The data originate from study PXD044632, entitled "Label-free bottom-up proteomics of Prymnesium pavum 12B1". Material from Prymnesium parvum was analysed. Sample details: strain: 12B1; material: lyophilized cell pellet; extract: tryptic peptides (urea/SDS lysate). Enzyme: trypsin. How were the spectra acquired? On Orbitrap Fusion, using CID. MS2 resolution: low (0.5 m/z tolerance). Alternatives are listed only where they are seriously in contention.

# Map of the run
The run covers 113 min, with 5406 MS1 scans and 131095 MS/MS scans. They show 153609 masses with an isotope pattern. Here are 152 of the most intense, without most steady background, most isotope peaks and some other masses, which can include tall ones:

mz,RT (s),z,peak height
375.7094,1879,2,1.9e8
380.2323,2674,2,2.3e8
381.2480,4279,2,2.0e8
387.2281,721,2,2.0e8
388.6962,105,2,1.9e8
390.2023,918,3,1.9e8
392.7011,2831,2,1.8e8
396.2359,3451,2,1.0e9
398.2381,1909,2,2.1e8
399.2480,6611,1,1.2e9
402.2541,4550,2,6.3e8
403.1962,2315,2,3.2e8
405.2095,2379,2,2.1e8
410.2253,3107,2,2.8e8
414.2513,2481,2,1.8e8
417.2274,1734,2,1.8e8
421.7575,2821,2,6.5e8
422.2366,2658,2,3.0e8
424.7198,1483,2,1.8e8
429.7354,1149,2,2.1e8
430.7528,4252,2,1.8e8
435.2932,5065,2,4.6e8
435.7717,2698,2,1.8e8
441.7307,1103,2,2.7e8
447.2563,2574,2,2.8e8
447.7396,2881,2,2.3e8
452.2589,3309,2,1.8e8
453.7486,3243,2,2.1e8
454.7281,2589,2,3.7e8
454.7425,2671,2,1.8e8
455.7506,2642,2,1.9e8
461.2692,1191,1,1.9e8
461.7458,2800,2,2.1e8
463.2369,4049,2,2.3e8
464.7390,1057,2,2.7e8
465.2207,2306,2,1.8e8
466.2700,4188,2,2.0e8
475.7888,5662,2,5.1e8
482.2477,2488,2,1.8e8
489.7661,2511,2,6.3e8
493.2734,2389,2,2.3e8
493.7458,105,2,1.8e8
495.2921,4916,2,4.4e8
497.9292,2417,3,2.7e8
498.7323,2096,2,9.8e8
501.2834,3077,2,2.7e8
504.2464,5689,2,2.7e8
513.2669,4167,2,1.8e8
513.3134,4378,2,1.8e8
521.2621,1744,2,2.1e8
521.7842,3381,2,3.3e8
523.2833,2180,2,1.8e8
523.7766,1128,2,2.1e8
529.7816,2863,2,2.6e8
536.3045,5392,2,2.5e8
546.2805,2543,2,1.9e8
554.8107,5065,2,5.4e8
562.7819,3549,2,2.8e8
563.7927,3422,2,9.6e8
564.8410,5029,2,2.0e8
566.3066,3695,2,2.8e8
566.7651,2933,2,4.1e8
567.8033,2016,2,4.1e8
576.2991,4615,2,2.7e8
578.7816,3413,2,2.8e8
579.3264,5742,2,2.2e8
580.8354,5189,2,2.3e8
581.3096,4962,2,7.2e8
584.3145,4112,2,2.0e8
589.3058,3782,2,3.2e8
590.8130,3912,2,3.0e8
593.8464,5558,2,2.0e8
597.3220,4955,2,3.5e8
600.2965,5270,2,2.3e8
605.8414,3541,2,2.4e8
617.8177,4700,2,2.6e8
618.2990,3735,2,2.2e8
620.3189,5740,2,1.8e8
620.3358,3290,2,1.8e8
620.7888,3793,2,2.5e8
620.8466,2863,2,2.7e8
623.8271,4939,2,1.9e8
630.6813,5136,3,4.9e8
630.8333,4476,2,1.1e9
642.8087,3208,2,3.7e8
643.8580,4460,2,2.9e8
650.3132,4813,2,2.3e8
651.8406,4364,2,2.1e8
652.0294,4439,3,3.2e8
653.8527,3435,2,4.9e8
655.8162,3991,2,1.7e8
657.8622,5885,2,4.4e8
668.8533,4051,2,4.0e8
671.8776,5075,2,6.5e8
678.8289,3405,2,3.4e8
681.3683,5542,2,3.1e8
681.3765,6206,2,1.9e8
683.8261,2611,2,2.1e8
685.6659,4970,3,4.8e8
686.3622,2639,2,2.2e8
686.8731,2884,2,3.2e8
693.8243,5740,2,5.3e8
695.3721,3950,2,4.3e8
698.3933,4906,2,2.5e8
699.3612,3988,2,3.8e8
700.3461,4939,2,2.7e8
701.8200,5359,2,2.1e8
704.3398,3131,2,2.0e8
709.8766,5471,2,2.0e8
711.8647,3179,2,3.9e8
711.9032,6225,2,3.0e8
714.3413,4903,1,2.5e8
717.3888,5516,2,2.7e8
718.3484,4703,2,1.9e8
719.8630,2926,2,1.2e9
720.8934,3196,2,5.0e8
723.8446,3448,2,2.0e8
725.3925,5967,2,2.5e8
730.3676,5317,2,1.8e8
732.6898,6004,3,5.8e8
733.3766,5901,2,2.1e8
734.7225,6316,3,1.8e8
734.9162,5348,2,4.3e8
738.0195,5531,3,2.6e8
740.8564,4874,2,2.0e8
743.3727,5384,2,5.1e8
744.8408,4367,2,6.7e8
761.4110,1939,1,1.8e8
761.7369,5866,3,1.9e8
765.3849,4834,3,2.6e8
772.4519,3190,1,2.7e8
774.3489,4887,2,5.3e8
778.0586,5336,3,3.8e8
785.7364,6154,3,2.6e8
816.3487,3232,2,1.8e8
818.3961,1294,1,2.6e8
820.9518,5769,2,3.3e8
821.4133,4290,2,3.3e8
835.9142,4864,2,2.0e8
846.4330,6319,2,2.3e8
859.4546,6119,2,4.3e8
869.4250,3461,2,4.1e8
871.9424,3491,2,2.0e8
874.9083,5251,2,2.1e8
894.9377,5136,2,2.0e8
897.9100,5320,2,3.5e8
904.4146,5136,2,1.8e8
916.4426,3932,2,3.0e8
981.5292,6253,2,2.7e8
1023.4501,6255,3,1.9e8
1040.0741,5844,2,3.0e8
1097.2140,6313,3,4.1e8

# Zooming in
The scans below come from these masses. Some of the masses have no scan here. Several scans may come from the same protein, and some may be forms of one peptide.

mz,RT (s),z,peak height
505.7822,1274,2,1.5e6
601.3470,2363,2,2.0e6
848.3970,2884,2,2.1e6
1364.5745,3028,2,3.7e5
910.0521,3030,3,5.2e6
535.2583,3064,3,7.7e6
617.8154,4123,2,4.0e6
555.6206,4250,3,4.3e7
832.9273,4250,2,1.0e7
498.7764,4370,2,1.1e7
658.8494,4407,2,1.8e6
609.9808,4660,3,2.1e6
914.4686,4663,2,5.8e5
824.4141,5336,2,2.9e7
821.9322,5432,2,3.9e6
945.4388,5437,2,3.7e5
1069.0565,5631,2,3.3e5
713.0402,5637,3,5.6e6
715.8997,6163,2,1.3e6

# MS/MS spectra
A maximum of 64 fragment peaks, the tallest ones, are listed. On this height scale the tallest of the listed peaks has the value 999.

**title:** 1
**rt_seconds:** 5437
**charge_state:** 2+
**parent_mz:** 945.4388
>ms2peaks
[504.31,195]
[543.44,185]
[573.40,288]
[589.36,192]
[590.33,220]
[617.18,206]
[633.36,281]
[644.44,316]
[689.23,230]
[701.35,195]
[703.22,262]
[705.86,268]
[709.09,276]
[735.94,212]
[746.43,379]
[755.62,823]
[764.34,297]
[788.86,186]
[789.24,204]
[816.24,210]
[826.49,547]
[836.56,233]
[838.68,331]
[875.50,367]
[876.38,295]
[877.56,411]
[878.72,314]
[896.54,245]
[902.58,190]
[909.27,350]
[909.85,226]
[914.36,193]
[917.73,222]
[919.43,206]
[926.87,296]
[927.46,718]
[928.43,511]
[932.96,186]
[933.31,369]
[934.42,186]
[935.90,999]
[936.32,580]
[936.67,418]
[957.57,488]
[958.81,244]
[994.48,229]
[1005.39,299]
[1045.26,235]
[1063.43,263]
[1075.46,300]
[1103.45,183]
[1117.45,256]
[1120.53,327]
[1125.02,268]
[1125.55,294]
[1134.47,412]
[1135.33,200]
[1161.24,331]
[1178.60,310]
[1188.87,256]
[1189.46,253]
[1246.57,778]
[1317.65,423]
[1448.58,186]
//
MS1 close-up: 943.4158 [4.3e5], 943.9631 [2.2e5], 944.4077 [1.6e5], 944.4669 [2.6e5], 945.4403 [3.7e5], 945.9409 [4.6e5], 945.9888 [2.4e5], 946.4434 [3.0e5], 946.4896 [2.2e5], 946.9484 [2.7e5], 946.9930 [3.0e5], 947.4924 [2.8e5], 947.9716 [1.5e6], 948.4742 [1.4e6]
Peak labels: y4 (504.31), y6 (746.43), y7 (875.50), y9 (1075.46), y10 (1189.46), y11 (1246.57), y12 (1317.65), y13 (1448.58), y14²⁺ (788.86), b5 (573.40), b6 (644.44), b7 (701.35), b9-NH3 (927.46), parent-H2O²⁺ (936.32), b9-NH3 M+1 (928.43)
Interpretation: ALEQMAGNEAEELDELK (0.99)
From: Dynein regulatory complex subunit 7 (AB1Y20_012673, A0AB34ILC7)

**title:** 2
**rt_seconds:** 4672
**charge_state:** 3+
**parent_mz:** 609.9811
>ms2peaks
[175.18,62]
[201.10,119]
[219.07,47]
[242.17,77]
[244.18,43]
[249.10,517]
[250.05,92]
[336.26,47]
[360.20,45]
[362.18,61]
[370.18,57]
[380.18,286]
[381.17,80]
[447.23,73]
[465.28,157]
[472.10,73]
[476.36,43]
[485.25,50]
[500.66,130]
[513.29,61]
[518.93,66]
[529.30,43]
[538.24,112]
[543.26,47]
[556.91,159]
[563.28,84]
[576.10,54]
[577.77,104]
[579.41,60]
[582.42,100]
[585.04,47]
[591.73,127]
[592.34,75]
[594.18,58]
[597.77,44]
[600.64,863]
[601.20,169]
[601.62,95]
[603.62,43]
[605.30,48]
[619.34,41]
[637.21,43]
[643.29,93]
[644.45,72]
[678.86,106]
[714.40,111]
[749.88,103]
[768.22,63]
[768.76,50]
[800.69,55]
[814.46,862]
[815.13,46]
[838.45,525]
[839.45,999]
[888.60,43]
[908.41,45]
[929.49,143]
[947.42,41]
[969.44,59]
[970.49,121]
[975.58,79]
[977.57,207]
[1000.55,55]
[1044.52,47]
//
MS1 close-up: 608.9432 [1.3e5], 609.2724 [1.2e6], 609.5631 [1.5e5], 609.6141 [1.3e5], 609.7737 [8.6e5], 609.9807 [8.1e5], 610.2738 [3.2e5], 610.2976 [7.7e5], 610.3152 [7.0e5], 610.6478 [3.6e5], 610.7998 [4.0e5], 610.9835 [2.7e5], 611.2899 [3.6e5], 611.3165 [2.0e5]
Peak labels: y1 (175.18), y5 (563.28), y8 (888.60), y9 (1044.52), y10²⁺ (579.41), y12²⁺ (678.86), y13²⁺ (714.40), y14²⁺ (749.88), y14³⁺ (500.66), y15²⁺ (814.46), b2 (201.10), b5 (472.10), b6 (543.26), y3-NH3 (360.20), y11²⁺ or a7 (643.29)
Interpretation: TVEAAAQLRDPIDAAMR (0.99)
From: F-actin-capping protein subunit alpha (AB1Y20_008892, A0AB34K013)

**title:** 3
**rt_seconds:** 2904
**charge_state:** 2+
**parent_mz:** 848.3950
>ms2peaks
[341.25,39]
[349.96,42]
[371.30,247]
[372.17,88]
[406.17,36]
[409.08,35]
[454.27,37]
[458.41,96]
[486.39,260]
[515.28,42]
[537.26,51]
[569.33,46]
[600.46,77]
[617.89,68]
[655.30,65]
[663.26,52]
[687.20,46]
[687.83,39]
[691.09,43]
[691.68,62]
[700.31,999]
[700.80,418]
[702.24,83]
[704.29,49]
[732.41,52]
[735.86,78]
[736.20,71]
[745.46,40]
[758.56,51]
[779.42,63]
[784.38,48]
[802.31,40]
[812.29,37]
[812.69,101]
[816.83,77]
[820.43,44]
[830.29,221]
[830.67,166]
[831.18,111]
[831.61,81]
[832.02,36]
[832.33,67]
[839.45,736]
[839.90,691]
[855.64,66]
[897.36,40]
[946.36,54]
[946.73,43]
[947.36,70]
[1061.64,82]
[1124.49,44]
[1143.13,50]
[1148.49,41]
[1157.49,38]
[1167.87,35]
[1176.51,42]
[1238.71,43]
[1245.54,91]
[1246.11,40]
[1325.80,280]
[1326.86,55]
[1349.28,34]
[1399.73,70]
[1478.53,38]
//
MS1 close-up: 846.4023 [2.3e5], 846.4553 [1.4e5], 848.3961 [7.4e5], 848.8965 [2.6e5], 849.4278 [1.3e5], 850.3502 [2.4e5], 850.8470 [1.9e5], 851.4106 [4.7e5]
Peak labels: y4 (486.39), y5 (600.46), y9 (946.73), y10 (1061.64), y11 (1148.49), y12 (1245.54), y14 (1399.73), y14²⁺ (700.31), y3-H2O (371.30), b8-H2O (732.41), parent-H2O²⁺ (839.45), y3-H2O M+1 (372.17)
Interpretation: QPAPGPSDDGSSNPLTR (0.99)
From: Peroxisomal membrane protein MPV17 (AB1Y20_000207, A0AB34K7J3)

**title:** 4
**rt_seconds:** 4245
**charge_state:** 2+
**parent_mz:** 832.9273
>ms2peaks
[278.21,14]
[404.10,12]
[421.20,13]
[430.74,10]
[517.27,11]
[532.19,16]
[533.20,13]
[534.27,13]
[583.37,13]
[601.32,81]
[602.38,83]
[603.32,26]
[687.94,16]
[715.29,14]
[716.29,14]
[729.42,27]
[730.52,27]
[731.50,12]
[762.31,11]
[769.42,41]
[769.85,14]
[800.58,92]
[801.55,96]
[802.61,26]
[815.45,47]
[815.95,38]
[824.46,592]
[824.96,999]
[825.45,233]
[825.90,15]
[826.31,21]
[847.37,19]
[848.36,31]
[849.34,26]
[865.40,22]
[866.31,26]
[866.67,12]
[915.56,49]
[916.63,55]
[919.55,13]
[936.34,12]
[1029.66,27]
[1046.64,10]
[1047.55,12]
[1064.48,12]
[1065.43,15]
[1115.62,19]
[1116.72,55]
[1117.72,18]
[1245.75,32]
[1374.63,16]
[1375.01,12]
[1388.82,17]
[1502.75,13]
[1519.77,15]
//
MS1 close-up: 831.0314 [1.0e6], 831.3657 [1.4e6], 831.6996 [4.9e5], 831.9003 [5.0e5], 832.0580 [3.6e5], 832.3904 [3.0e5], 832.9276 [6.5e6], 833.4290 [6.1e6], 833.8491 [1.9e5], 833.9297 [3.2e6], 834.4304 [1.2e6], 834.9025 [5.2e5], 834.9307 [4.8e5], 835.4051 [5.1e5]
Peak labels: y5 (601.32), y6 (729.42), y7 (800.58), y8 (915.56), b7 (865.40), b9 (1064.48), b7-NH3 (848.36)
Interpretation: QYEESLDAKPLLMK (0.99)
From: Peroxisomal membrane protein MPV17 (AB1Y20_000207, A0AB34K7J3)

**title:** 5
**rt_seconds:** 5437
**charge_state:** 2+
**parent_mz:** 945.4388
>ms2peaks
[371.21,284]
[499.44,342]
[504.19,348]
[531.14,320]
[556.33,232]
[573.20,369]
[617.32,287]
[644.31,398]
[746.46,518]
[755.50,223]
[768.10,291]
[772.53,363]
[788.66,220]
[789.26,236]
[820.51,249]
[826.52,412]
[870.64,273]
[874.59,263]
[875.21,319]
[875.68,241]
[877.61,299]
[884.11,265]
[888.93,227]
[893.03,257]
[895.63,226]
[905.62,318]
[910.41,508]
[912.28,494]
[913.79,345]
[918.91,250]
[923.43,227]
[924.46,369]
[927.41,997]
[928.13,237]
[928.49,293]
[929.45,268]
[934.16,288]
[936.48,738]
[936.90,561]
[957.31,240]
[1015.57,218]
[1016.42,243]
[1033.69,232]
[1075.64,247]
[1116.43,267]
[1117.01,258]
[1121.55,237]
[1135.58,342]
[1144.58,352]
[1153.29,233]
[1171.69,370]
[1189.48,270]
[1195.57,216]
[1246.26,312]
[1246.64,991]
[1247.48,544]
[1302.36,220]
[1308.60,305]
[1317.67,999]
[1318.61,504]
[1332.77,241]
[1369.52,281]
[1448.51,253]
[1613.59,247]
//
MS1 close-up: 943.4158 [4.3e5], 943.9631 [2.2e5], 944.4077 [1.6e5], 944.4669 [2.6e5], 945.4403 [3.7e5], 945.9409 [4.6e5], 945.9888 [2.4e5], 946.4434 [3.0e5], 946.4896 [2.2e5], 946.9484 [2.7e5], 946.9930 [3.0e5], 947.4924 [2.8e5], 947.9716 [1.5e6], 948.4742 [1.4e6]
The same precursor as scan 1 and at about the same time. Recurring here: that scan's y6, y7, y9, y10, y11, y12, y13 and y14²⁺.
Peak labels: y4 (504.19), y5 (617.32), y6 (746.46), y7 (875.21), y9 (1075.64), y10 (1189.48), y11 (1246.64), y12 (1317.67), y13 (1448.51), y14²⁺ (789.26), y16²⁺ (910.41), b5 (573.20), b6 (644.31), b10 (1015.57), b11 (1144.58), y3-H2O (371.21), b5-NH3 (556.33), b13-NH3 (1369.52), b15-NH3 (1613.59), parent-H2O²⁺ (936.48), y11 M+1 (1247.48), y12 M+1 (1318.61)
Interpretation: ALEQMAGNEAEELDELK (0.99)
From: Dynein regulatory complex subunit 7 (AB1Y20_012673, A0AB34ILC7)

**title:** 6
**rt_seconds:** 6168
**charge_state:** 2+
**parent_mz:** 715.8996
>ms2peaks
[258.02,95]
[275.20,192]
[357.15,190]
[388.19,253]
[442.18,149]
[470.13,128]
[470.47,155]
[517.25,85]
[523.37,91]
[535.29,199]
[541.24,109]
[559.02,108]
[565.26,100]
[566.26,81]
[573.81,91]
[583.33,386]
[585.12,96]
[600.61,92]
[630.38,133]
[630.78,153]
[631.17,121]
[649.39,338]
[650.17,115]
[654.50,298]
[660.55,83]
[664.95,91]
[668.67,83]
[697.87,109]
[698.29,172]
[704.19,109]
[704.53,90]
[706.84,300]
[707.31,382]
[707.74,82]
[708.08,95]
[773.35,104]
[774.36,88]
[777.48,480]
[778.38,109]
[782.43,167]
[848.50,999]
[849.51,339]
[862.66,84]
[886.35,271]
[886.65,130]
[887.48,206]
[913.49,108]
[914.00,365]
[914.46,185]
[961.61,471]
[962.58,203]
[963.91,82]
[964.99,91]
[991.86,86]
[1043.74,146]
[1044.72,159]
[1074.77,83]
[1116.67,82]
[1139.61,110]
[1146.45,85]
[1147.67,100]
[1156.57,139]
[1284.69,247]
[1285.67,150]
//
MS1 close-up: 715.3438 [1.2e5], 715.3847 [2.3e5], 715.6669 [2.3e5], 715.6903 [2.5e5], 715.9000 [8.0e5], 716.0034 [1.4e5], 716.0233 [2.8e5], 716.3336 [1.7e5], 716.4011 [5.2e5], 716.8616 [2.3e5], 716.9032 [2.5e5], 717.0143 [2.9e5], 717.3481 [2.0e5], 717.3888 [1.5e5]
Peak labels: y2 (275.20), y3 (388.19), y4 (535.29), y5 (649.39), y6 (777.48), y7 (848.50), y8 (961.61), y9 (1074.77), b4 (357.15), b5 (470.13), b6 (583.33), b7 (654.50), b8 (782.43), b11 (1156.57), b12 (1284.69), y4-H2O (517.25), b6-H2O (565.26), b11-NH3 (1139.61), parent-H2O²⁺ (707.31), y6 M+1 (778.38), y7 M+1 (849.51), y8 M+1 (962.58), b12 M+1 (1285.67)
Interpretation: ALGDILAQNFIQK (0.99)
From: Peroxisomal membrane protein MPV17 (AB1Y20_000207, A0AB34K7J3)

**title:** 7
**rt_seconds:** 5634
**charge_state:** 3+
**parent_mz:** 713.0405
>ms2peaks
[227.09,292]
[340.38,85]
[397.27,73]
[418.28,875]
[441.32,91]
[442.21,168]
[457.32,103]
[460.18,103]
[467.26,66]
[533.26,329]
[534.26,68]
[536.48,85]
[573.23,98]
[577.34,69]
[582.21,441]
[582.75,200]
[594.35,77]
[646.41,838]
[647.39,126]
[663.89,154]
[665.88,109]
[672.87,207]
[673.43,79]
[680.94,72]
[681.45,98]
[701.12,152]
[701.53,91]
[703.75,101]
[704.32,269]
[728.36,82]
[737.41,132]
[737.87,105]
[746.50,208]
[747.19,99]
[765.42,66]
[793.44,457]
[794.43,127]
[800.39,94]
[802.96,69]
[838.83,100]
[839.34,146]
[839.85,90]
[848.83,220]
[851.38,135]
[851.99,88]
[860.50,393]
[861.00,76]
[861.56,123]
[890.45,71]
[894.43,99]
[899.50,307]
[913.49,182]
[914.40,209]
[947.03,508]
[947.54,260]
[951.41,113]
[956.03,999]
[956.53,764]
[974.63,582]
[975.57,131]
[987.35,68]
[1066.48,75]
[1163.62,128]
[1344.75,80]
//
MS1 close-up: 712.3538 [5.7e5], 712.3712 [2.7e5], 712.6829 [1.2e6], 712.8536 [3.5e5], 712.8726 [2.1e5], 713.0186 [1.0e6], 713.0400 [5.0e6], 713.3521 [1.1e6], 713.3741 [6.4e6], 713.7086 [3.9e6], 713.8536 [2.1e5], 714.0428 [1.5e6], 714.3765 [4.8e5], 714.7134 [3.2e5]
Peak labels: y4 (418.28), y5 (533.26), y6 (646.41), y7 (793.44), y7²⁺ (397.27), y8 (894.43), y9 (951.41), y10 (1066.48), y11 (1163.62), y11²⁺ (582.21), y13²⁺ (703.75), y15²⁺ (800.39), y16²⁺ (848.83), y17²⁺ (899.50), y18²⁺ (956.03), b2 (227.09), b3 (340.38), b4 (441.32), b9 (974.63), b10²⁺ (536.48), b13 (1344.75), b13²⁺ (672.87), b14²⁺ (746.50), b15²⁺ (802.96), b16²⁺ (860.50), y17-H2O²⁺ (890.45), y18-H2O²⁺ (947.03), b13-H2O²⁺ (663.89), b14-H2O²⁺ (737.41), y5 M+1 (534.26), y6 M+1 (647.39), y7 M+1 (794.43), b9 M+1 (975.57)
Interpretation: ILLTPHGELPDGTFLDPSSK (0.99)
From: F-actin-capping protein subunit alpha (AB1Y20_008892, A0AB34K013)

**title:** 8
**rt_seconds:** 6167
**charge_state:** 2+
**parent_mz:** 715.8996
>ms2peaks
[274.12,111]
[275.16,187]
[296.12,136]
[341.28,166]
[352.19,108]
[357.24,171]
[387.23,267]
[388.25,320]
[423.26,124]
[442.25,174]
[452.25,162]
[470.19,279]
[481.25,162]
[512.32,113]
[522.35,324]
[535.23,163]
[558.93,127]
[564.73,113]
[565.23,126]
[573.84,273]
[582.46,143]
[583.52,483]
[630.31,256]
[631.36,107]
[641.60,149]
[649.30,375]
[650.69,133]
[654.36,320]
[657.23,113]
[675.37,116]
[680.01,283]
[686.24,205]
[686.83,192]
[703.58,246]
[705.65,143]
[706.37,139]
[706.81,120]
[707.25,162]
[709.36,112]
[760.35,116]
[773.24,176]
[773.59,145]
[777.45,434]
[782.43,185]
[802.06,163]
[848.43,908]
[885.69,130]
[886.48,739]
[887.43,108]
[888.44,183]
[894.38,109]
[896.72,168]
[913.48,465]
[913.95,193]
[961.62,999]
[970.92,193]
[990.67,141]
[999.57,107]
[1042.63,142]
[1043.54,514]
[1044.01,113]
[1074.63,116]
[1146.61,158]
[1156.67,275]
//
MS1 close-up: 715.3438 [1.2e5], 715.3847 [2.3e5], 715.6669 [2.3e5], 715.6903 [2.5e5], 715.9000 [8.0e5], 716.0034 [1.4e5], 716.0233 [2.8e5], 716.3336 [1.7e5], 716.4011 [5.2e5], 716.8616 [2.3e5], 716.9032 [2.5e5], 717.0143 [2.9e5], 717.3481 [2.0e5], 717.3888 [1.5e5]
Same precursor as scan 6 and at about the same time. The peaks in common include that scan's y2, y3, y4, y5, y6, y7, y8 and y9.
Peak labels: y2 (275.16), y3 (388.25), y4 (535.23), y5 (649.30), y6 (777.45), y7 (848.43), y8 (961.62), y8²⁺ (481.25), y9 (1074.63), b4 (357.24), b5 (470.19), b6 (583.52), b7 (654.36), b8 (782.43), b10 (1043.54), b11 (1156.67), y6-NH3 (760.35), b5-H2O (452.25), a5 (442.25)
Interpretation: ALGDILAQNFIQK (0.99)
From: Peroxisomal membrane protein MPV17 (AB1Y20_000207, A0AB34K7J3)

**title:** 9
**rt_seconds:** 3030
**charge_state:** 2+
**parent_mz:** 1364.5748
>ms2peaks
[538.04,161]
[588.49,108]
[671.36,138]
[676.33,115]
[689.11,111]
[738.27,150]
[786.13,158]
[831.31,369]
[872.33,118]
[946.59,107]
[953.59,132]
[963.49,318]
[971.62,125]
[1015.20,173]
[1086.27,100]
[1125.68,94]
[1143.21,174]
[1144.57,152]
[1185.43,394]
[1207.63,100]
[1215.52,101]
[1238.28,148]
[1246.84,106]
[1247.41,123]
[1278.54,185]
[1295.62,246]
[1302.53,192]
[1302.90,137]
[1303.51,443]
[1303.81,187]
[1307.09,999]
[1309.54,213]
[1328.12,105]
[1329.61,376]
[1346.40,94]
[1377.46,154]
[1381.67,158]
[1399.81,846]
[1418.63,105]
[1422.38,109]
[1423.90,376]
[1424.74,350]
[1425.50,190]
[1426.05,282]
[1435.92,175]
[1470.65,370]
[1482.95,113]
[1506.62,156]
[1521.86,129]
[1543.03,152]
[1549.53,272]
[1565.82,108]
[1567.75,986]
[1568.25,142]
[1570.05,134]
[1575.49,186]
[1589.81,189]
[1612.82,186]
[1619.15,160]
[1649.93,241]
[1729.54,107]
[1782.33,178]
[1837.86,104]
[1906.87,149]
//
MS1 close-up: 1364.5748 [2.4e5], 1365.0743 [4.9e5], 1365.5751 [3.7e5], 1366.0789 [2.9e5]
Peak labels: y8 (831.31), y9 (946.59), y13 (1302.53), y14 (1399.81), y15 (1470.65), y16 (1567.75), y26²⁺ (1278.54), y27²⁺ (1307.09), b8 (689.11), b14 (1329.61), y14-H2O (1381.67), y19-H2O (1906.87), b8-H2O (671.36), b9-H2O (786.13), b11-H2O (1015.20), b12-H2O (1143.21), b12-NH3 (1144.57)
Interpretation: DGGDGGDDDTKQPAPGPSDDGSSNPLTR (0.90)
From: Peroxisomal membrane protein MPV17 (AB1Y20_000207, A0AB34K7J3)

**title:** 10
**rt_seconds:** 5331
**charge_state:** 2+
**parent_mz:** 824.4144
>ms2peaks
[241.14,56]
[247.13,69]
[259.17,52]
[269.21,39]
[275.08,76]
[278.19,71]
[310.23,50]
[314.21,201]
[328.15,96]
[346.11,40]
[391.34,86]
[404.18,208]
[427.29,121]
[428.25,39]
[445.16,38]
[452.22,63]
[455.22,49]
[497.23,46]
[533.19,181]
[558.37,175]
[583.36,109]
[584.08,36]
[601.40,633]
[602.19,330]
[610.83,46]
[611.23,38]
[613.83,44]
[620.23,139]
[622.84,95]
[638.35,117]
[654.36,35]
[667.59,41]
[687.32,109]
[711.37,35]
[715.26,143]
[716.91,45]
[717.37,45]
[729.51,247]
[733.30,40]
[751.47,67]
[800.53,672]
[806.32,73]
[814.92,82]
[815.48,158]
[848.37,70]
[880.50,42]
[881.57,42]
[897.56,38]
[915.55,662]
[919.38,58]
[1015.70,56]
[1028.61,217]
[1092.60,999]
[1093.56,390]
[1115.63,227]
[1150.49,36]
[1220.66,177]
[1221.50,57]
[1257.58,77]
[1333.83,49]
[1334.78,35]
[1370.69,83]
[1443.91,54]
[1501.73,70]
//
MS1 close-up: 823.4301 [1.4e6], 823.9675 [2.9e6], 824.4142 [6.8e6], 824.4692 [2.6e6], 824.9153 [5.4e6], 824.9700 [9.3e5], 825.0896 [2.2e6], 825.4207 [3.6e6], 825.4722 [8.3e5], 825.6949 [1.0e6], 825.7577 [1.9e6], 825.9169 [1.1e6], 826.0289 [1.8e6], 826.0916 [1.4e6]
Against scan 4, this peptide measures about 17.03 Da lighter. The peaks in common include scan 4's y5, y6, y7 and y8. Moved by the same mass: that scan's b7 to 848.37.
Peak labels: y2 (278.19), y3 (391.34), y5 (601.40), y6 (729.51), y7 (800.53), y8 (915.55), y9 (1028.61), y10 (1115.63), y10²⁺ (558.37), y11²⁺ (622.84), y12²⁺ (687.32), b2 (275.08), b3 (404.18), b4 (533.19), b5 (620.23), b6 (733.30), b7 (848.37), b8 (919.38), b11 (1257.58), b12 (1370.69), b13 (1501.73), y5-H2O (583.36), y8-H2O (897.56), y11-H2O²⁺ (613.83), b6-H2O (715.26), a2 (247.13), parent-H2O²⁺ (815.48)
Interpretation: (pyro)-QYEESLDAKPLLMK (0.99)
From: Peroxisomal membrane protein MPV17 (AB1Y20_000207, A0AB34K7J3)

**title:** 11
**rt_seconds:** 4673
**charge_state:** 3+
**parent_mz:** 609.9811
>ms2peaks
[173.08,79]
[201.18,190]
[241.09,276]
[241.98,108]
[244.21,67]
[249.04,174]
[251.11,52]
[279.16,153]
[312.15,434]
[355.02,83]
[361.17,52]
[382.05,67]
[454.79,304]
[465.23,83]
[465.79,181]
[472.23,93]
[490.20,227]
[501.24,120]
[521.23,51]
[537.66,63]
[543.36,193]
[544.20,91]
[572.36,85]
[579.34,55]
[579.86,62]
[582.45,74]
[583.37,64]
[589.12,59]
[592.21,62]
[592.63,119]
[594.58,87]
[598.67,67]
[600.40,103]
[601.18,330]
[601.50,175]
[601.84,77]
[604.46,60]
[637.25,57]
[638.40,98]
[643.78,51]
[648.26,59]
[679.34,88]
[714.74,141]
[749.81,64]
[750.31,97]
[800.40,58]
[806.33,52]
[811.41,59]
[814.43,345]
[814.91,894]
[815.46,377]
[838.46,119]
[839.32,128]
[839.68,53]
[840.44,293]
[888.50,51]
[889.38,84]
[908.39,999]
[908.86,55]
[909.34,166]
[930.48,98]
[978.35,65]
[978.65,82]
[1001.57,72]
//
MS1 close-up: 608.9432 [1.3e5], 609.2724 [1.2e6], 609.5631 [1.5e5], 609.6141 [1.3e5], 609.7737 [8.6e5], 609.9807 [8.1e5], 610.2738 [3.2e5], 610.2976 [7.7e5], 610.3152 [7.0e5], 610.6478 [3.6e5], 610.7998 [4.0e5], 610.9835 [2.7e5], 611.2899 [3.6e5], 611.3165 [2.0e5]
Same precursor as scan 2 and at about the same time. Shared peaks include that scan's b5, b6, y8, y10²⁺, y12²⁺, y13²⁺, y14²⁺ and y15²⁺.
Peak labels: y8 (888.50), y10²⁺ (579.34), y12²⁺ (679.34), y13²⁺ (714.74), y14²⁺ (750.31), y15²⁺ (814.91), b2 (201.18), b5 (472.23), b6 (543.36), b3-H2O (312.15), a2 (173.08), b6 M+1 (544.20)
Interpretation: TVEAAAQLRDPIDAAMR (0.90)
From: F-actin-capping protein subunit alpha (AB1Y20_008892, A0AB34K013)

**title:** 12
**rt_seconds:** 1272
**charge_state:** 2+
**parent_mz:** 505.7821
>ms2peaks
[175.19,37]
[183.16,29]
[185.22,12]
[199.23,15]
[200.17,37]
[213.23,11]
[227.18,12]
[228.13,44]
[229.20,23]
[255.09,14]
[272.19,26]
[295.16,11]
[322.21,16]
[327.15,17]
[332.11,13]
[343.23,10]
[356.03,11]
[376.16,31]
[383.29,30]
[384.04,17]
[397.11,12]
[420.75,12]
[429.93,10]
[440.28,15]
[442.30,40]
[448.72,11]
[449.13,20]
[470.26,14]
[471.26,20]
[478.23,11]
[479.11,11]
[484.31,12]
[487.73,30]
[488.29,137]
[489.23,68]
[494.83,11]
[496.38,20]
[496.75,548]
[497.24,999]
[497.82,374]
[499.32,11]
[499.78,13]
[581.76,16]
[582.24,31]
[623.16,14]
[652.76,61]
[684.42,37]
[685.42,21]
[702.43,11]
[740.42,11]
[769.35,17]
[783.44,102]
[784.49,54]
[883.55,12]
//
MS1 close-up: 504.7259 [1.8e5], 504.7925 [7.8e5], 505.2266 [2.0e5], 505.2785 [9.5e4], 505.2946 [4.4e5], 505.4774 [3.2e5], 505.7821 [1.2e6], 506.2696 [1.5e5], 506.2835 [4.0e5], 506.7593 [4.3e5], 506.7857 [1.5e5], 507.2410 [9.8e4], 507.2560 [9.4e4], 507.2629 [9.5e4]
Peak labels: y3 (383.29), y6 (684.42), y7 (783.44), a2 (200.17), parent-H2O²⁺ (497.24), y6 M+1 (685.42), y7 M+1 (784.49)
Interpretation: QVVSVDHVK (0.95)
From: F-actin-capping protein subunit alpha (AB1Y20_008892, A0AB34K013)

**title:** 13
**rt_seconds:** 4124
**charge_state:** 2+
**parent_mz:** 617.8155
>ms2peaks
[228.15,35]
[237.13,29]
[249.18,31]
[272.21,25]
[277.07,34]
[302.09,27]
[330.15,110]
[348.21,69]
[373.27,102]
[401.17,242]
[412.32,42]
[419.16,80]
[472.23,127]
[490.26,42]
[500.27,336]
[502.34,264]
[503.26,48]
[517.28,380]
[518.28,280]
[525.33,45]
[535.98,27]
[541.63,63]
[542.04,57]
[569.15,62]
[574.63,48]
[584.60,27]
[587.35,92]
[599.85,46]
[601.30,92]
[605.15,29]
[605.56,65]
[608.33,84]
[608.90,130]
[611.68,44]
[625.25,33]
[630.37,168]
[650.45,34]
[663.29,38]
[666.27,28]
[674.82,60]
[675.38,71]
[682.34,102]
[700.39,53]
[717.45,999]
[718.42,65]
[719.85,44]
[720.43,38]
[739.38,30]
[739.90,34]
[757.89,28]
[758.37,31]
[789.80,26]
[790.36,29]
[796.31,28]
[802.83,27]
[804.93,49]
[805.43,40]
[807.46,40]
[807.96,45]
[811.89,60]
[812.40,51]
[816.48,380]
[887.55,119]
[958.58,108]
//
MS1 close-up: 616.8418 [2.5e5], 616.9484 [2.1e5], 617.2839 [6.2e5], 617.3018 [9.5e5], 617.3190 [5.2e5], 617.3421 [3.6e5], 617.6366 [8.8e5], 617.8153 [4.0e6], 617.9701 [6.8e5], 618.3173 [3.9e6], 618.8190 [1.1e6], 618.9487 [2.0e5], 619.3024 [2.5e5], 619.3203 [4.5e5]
Peak labels: y5 (517.28), y6 (630.37), y7 (717.45), y8 (816.48), y9 (887.55), y10 (958.58), b2 (277.07), b3 (348.21), b4 (419.16), b5 (518.28), b7 (718.42), b3-H2O (330.15), b4-H2O (401.17), b5-H2O (500.27), b6-H2O (587.35), a2 (249.18), a5 (490.26), parent-H2O²⁺ (608.90)
Interpretation: EFAAVSLPSGEK (0.99)
From: F-actin-capping protein subunit alpha (AB1Y20_008892, A0AB34K013)

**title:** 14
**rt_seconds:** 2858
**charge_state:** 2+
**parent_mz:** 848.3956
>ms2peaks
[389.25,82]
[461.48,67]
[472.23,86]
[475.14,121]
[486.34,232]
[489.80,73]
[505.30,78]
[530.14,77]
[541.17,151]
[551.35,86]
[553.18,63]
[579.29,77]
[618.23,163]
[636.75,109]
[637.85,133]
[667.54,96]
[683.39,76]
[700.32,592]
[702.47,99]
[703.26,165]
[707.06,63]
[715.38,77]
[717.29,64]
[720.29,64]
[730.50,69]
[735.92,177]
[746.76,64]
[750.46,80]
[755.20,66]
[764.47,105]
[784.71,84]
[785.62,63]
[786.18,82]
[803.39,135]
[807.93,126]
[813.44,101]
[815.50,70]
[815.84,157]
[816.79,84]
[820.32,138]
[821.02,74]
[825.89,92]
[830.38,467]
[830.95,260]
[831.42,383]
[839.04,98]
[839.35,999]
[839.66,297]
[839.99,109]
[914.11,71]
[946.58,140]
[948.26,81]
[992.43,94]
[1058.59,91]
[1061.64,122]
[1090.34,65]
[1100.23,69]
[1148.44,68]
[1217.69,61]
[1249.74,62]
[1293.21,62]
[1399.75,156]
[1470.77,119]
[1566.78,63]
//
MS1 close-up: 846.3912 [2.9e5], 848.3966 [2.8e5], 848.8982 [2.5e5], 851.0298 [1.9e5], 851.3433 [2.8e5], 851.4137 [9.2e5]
Same precursor as scan 3. Shared peaks include that scan's y4, y9, y10, y14 and y14²⁺.
Peak labels: y3 (389.25), y4 (486.34), y9 (946.58), y10 (1061.64), y14 (1399.75), y14²⁺ (700.32), y15 (1470.77), y15²⁺ (735.92), y16²⁺ (784.71), b8 (750.46), y8-H2O (813.44), b7-NH3 (618.23), b11-NH3 (992.43), parent-H2O²⁺ (839.35)
Interpretation: QPAPGPSDDGSSNPLTR (0.99)
From: Peroxisomal membrane protein MPV17 (AB1Y20_000207, A0AB34K7J3)

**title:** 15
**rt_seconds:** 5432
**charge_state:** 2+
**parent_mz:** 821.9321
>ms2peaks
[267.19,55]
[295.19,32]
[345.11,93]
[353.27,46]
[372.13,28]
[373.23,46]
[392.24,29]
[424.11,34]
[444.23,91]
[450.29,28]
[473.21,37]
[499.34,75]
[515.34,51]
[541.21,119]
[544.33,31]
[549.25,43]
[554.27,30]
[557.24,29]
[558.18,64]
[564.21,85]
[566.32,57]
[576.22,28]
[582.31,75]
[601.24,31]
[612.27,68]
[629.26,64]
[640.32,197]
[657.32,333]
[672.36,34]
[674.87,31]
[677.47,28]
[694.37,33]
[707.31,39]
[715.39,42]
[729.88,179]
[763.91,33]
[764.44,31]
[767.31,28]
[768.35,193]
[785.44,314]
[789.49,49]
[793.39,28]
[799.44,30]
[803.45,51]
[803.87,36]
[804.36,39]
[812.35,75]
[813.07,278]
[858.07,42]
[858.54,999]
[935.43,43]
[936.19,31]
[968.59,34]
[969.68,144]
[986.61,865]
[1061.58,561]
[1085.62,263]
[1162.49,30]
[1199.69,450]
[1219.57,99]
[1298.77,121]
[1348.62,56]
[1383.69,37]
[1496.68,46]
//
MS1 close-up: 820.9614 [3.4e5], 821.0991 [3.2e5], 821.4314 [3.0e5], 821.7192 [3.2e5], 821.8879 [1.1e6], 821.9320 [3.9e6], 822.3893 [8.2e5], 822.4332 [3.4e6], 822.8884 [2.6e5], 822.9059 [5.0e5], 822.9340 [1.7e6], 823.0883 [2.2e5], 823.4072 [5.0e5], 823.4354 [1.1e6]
Peak labels: y3 (373.23), y5 (515.34), y8 (858.54), y9 (986.61), y10 (1085.62), y11 (1199.69), y12 (1298.77), y13²⁺ (729.88), b3 (345.11), b4 (444.23), b5 (558.18), b6 (657.32), b7 (785.44), b13 (1383.69), b14 (1496.68), y9-H2O (968.59), y9-NH3 (969.68), b5-NH3 (541.21), b6-NH3 (640.32), b7-NH3 (768.35), parent-H2O²⁺ (813.07)
Interpretation: LAC(cam)VNVQPMDAALLK (0.99)
From: F-actin-capping protein subunit alpha (AB1Y20_008892, A0AB34K013)

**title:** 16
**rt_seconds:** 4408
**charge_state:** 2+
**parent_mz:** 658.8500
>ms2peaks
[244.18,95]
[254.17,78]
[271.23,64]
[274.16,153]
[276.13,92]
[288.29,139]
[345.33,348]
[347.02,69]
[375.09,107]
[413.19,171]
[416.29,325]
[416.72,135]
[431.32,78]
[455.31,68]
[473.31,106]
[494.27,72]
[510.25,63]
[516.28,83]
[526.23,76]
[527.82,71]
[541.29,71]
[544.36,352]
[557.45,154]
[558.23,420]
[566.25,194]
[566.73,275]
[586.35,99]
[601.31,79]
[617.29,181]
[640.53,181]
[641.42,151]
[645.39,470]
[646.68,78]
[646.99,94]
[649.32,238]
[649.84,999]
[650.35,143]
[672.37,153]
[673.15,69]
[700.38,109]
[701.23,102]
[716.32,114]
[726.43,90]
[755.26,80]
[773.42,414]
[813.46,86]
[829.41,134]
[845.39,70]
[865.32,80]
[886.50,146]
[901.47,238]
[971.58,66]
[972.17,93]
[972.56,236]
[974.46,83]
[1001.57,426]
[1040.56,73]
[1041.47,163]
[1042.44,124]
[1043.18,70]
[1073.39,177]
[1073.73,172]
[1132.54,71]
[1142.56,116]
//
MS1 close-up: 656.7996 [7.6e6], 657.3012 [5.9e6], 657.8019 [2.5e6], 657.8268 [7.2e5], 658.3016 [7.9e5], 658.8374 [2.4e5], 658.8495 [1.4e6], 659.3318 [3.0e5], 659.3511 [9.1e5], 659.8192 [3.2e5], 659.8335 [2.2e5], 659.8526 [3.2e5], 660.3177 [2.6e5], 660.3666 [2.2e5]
Peak labels: y3 (345.33), y4 (416.29), y5 (544.36), y6 (645.39), y7 (773.42), y8 (886.50), y9 (1001.57), y10 (1132.54), y10²⁺ (566.73), b4 (431.32), b6 (672.37), b8 (901.47), b9 (972.56), b11 (1142.56), y2-NH3 (271.23), b4-H2O (413.19), b5-H2O (526.23), a5 (516.28), y2 or a3 (288.29), parent-H2O²⁺ (649.84)
Interpretation: LAMDLQTQAGLR (0.99)
From: F-actin-capping protein subunit alpha (AB1Y20_008892, A0AB34K013)

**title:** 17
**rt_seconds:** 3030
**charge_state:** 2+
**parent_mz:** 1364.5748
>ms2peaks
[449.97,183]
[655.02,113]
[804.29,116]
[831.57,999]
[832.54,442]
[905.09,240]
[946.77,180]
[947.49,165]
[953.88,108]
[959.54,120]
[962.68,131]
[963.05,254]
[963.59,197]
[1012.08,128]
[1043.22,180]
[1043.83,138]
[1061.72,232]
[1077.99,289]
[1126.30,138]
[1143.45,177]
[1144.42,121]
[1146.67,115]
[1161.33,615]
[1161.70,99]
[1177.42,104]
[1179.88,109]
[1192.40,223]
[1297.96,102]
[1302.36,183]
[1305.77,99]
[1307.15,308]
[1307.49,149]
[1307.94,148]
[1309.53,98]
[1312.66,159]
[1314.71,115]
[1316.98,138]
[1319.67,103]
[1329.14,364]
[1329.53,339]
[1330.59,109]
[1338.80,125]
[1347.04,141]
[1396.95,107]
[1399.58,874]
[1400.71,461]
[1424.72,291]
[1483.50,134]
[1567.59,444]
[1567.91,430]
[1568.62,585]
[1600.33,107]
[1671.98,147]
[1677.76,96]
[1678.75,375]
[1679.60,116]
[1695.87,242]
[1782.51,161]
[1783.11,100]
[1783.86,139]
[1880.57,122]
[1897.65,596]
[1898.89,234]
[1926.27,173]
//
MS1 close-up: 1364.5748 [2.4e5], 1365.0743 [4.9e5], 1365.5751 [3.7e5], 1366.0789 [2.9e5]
The same precursor as scan 9 and at about the same time. Shared peaks include scan 9's b14, y8, y13, y14, y16 and y27²⁺.
Peak labels: y8 (831.57), y13 (1302.36), y14 (1399.58), y16 (1567.59), y17 (1695.87), y19²⁺ (963.05), y21²⁺ (1077.99), y24²⁺ (1192.40), y27²⁺ (1307.15), b9 (804.29), b10 (905.09), b12 (1161.33), b14 (1329.53), b16 (1483.50), b19 (1782.51), b20 (1897.65), y17-H2O (1677.76), y17-NH3 (1678.75), b12-H2O (1143.45), b20-NH3 (1880.57), y8 M+1 (832.54), b14 M+1 (1330.59), y14 M+1 (1400.71), y17-NH3 M+1 (1679.60)
Interpretation: DGGDGGDDDTKQPAPGPSDDGSSNPLTR (0.90)
From: Peroxisomal membrane protein MPV17 (AB1Y20_000207, A0AB34K7J3)

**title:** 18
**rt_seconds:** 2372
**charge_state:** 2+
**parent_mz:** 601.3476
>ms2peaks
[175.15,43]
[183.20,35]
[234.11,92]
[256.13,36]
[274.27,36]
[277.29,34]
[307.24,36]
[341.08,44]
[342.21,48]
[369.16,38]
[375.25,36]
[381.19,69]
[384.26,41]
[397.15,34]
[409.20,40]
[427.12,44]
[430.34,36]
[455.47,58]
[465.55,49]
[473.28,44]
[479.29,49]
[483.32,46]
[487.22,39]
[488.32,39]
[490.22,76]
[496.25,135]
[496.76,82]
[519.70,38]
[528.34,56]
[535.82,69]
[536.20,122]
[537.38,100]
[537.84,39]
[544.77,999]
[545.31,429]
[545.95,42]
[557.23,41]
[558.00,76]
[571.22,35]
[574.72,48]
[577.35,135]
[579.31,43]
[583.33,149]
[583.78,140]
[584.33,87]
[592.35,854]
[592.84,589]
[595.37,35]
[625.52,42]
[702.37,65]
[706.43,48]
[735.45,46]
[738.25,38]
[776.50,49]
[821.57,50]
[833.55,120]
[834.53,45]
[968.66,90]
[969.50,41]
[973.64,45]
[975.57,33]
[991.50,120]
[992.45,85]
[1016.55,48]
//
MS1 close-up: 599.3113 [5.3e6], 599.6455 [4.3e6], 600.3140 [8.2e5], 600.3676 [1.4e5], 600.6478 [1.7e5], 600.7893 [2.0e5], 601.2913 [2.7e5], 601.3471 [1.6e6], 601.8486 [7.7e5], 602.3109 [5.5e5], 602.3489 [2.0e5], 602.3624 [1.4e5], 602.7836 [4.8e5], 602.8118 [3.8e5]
Peak labels: y2 (234.11), y3 (381.19), y5 (577.35), y7 (776.50), y8 (833.55), y10 (991.50), y10²⁺ (496.25), y11²⁺ (544.77), b4 (369.16), b7 (625.52), b9 (821.57), b10 (968.66), y10-H2O (973.64), b6-H2O (479.29), a2 (183.20), parent-H2O²⁺ (592.35), y8 M+1 (834.53), b10 M+1 (969.50), y10 M+1 (992.45)
Interpretation: IPGTGAKPVFSK (0.99)
From: Peroxisomal membrane protein MPV17 (AB1Y20_000207, A0AB34K7J3)

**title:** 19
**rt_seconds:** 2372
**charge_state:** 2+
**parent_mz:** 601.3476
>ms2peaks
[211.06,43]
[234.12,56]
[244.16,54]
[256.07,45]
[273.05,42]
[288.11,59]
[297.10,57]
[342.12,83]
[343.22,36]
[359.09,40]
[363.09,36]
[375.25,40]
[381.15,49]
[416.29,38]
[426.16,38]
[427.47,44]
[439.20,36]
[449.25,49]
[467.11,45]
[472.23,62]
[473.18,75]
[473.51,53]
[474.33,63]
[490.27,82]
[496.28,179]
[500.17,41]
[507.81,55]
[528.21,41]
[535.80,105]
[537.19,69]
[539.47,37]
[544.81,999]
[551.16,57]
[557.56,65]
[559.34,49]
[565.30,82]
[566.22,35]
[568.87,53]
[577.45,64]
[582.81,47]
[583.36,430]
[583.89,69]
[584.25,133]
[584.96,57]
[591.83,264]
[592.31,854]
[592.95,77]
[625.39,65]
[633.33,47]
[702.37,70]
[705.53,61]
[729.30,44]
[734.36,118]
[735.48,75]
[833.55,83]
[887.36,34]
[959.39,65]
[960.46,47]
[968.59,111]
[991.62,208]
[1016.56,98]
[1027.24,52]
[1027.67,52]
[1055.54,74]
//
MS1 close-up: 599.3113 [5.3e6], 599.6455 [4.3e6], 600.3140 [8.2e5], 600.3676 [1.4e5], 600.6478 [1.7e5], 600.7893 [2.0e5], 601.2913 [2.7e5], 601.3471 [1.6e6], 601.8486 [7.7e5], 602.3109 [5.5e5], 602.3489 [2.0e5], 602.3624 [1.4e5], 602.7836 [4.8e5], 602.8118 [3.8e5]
The same precursor as scan 18 and at about the same time. The peaks in common include that scan's b10, y2, y3, y5, y8, y10, y10²⁺ and y11²⁺.
Peak labels: y2 (234.12), y3 (381.15), y5 (577.45), y8 (833.55), y10 (991.62), y10²⁺ (496.28), y11²⁺ (544.81), b7 (625.39), b10 (968.59), b11 (1055.54), y5-H2O (559.34), y11-H2O²⁺ (535.80), parent-H2O²⁺ (592.31)
Interpretation: IPGTGAKPVFSK (0.99)
From: Peroxisomal membrane protein MPV17 (AB1Y20_000207, A0AB34K7J3)

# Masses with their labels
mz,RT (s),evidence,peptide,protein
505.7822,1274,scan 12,QVVSVDHVK,F-actin-capping protein subunit alpha (A0AB34K013)
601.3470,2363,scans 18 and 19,IPGTGAKPVFSK,Peroxisomal membrane protein MPV17 (A0AB34K7J3)
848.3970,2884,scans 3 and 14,QPAPGPSDDGSSNPLTR,Peroxisomal membrane protein MPV17 (A0AB34K7J3)
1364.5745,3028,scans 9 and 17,DGGDGGDDDTKQPAPGPSDDGSSNPLTR,Peroxisomal membrane protein MPV17 (A0AB34K7J3)
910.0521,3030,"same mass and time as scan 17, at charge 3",DGGDGGDDDTKQPAPGPSDDGSSNPLTR,Peroxisomal membrane protein MPV17 (A0AB34K7J3)
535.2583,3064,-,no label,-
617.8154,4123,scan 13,EFAAVSLPSGEK,F-actin-capping protein subunit alpha (A0AB34K013)
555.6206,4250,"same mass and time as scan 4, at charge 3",QYEESLDAKPLLMK,Peroxisomal membrane protein MPV17 (A0AB34K7J3)
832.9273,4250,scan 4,QYEESLDAKPLLMK,Peroxisomal membrane protein MPV17 (A0AB34K7J3)
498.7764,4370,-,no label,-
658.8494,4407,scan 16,LAMDLQTQAGLR,F-actin-capping protein subunit alpha (A0AB34K013)
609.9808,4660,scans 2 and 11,TVEAAAQLRDPIDAAMR,F-actin-capping protein subunit alpha (A0AB34K013)
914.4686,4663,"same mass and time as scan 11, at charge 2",TVEAAAQLRDPIDAAMR,F-actin-capping protein subunit alpha (A0AB34K013)
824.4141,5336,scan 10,(pyro)-QYEESLDAKPLLMK,Peroxisomal membrane protein MPV17 (A0AB34K7J3)
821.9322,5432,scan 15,LAC(cam)VNVQPMDAALLK,F-actin-capping protein subunit alpha (A0AB34K013)
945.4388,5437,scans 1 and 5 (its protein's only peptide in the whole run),ALEQMAGNEAEELDELK,Dynein regulatory complex subunit 7 (A0AB34ILC7) (rests on one peptide)
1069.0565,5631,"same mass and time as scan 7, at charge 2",ILLTPHGELPDGTFLDPSSK,F-actin-capping protein subunit alpha (A0AB34K013)
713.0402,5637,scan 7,ILLTPHGELPDGTFLDPSSK,F-actin-capping protein subunit alpha (A0AB34K013)
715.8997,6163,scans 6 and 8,ALGDILAQNFIQK,Peroxisomal membrane protein MPV17 (A0AB34K7J3)

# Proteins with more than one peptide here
- Scans 2, 7, 11, 12, 13, 15 and 16: 6 peptides of F-actin-capping protein subunit alpha (AB1Y20_008892, A0AB34K013). These scans cover residues 60-132 and 282-293 of its 293 residues.
- Scans 3, 4, 6, 8, 9, 10, 14, 17, 18 and 19: 5 peptides of Peroxisomal membrane protein MPV17 (AB1Y20_000207, A0AB34K7J3). These scans cover residues 71-98, 102-115, 124-136 and 171-182 of its 274 residues.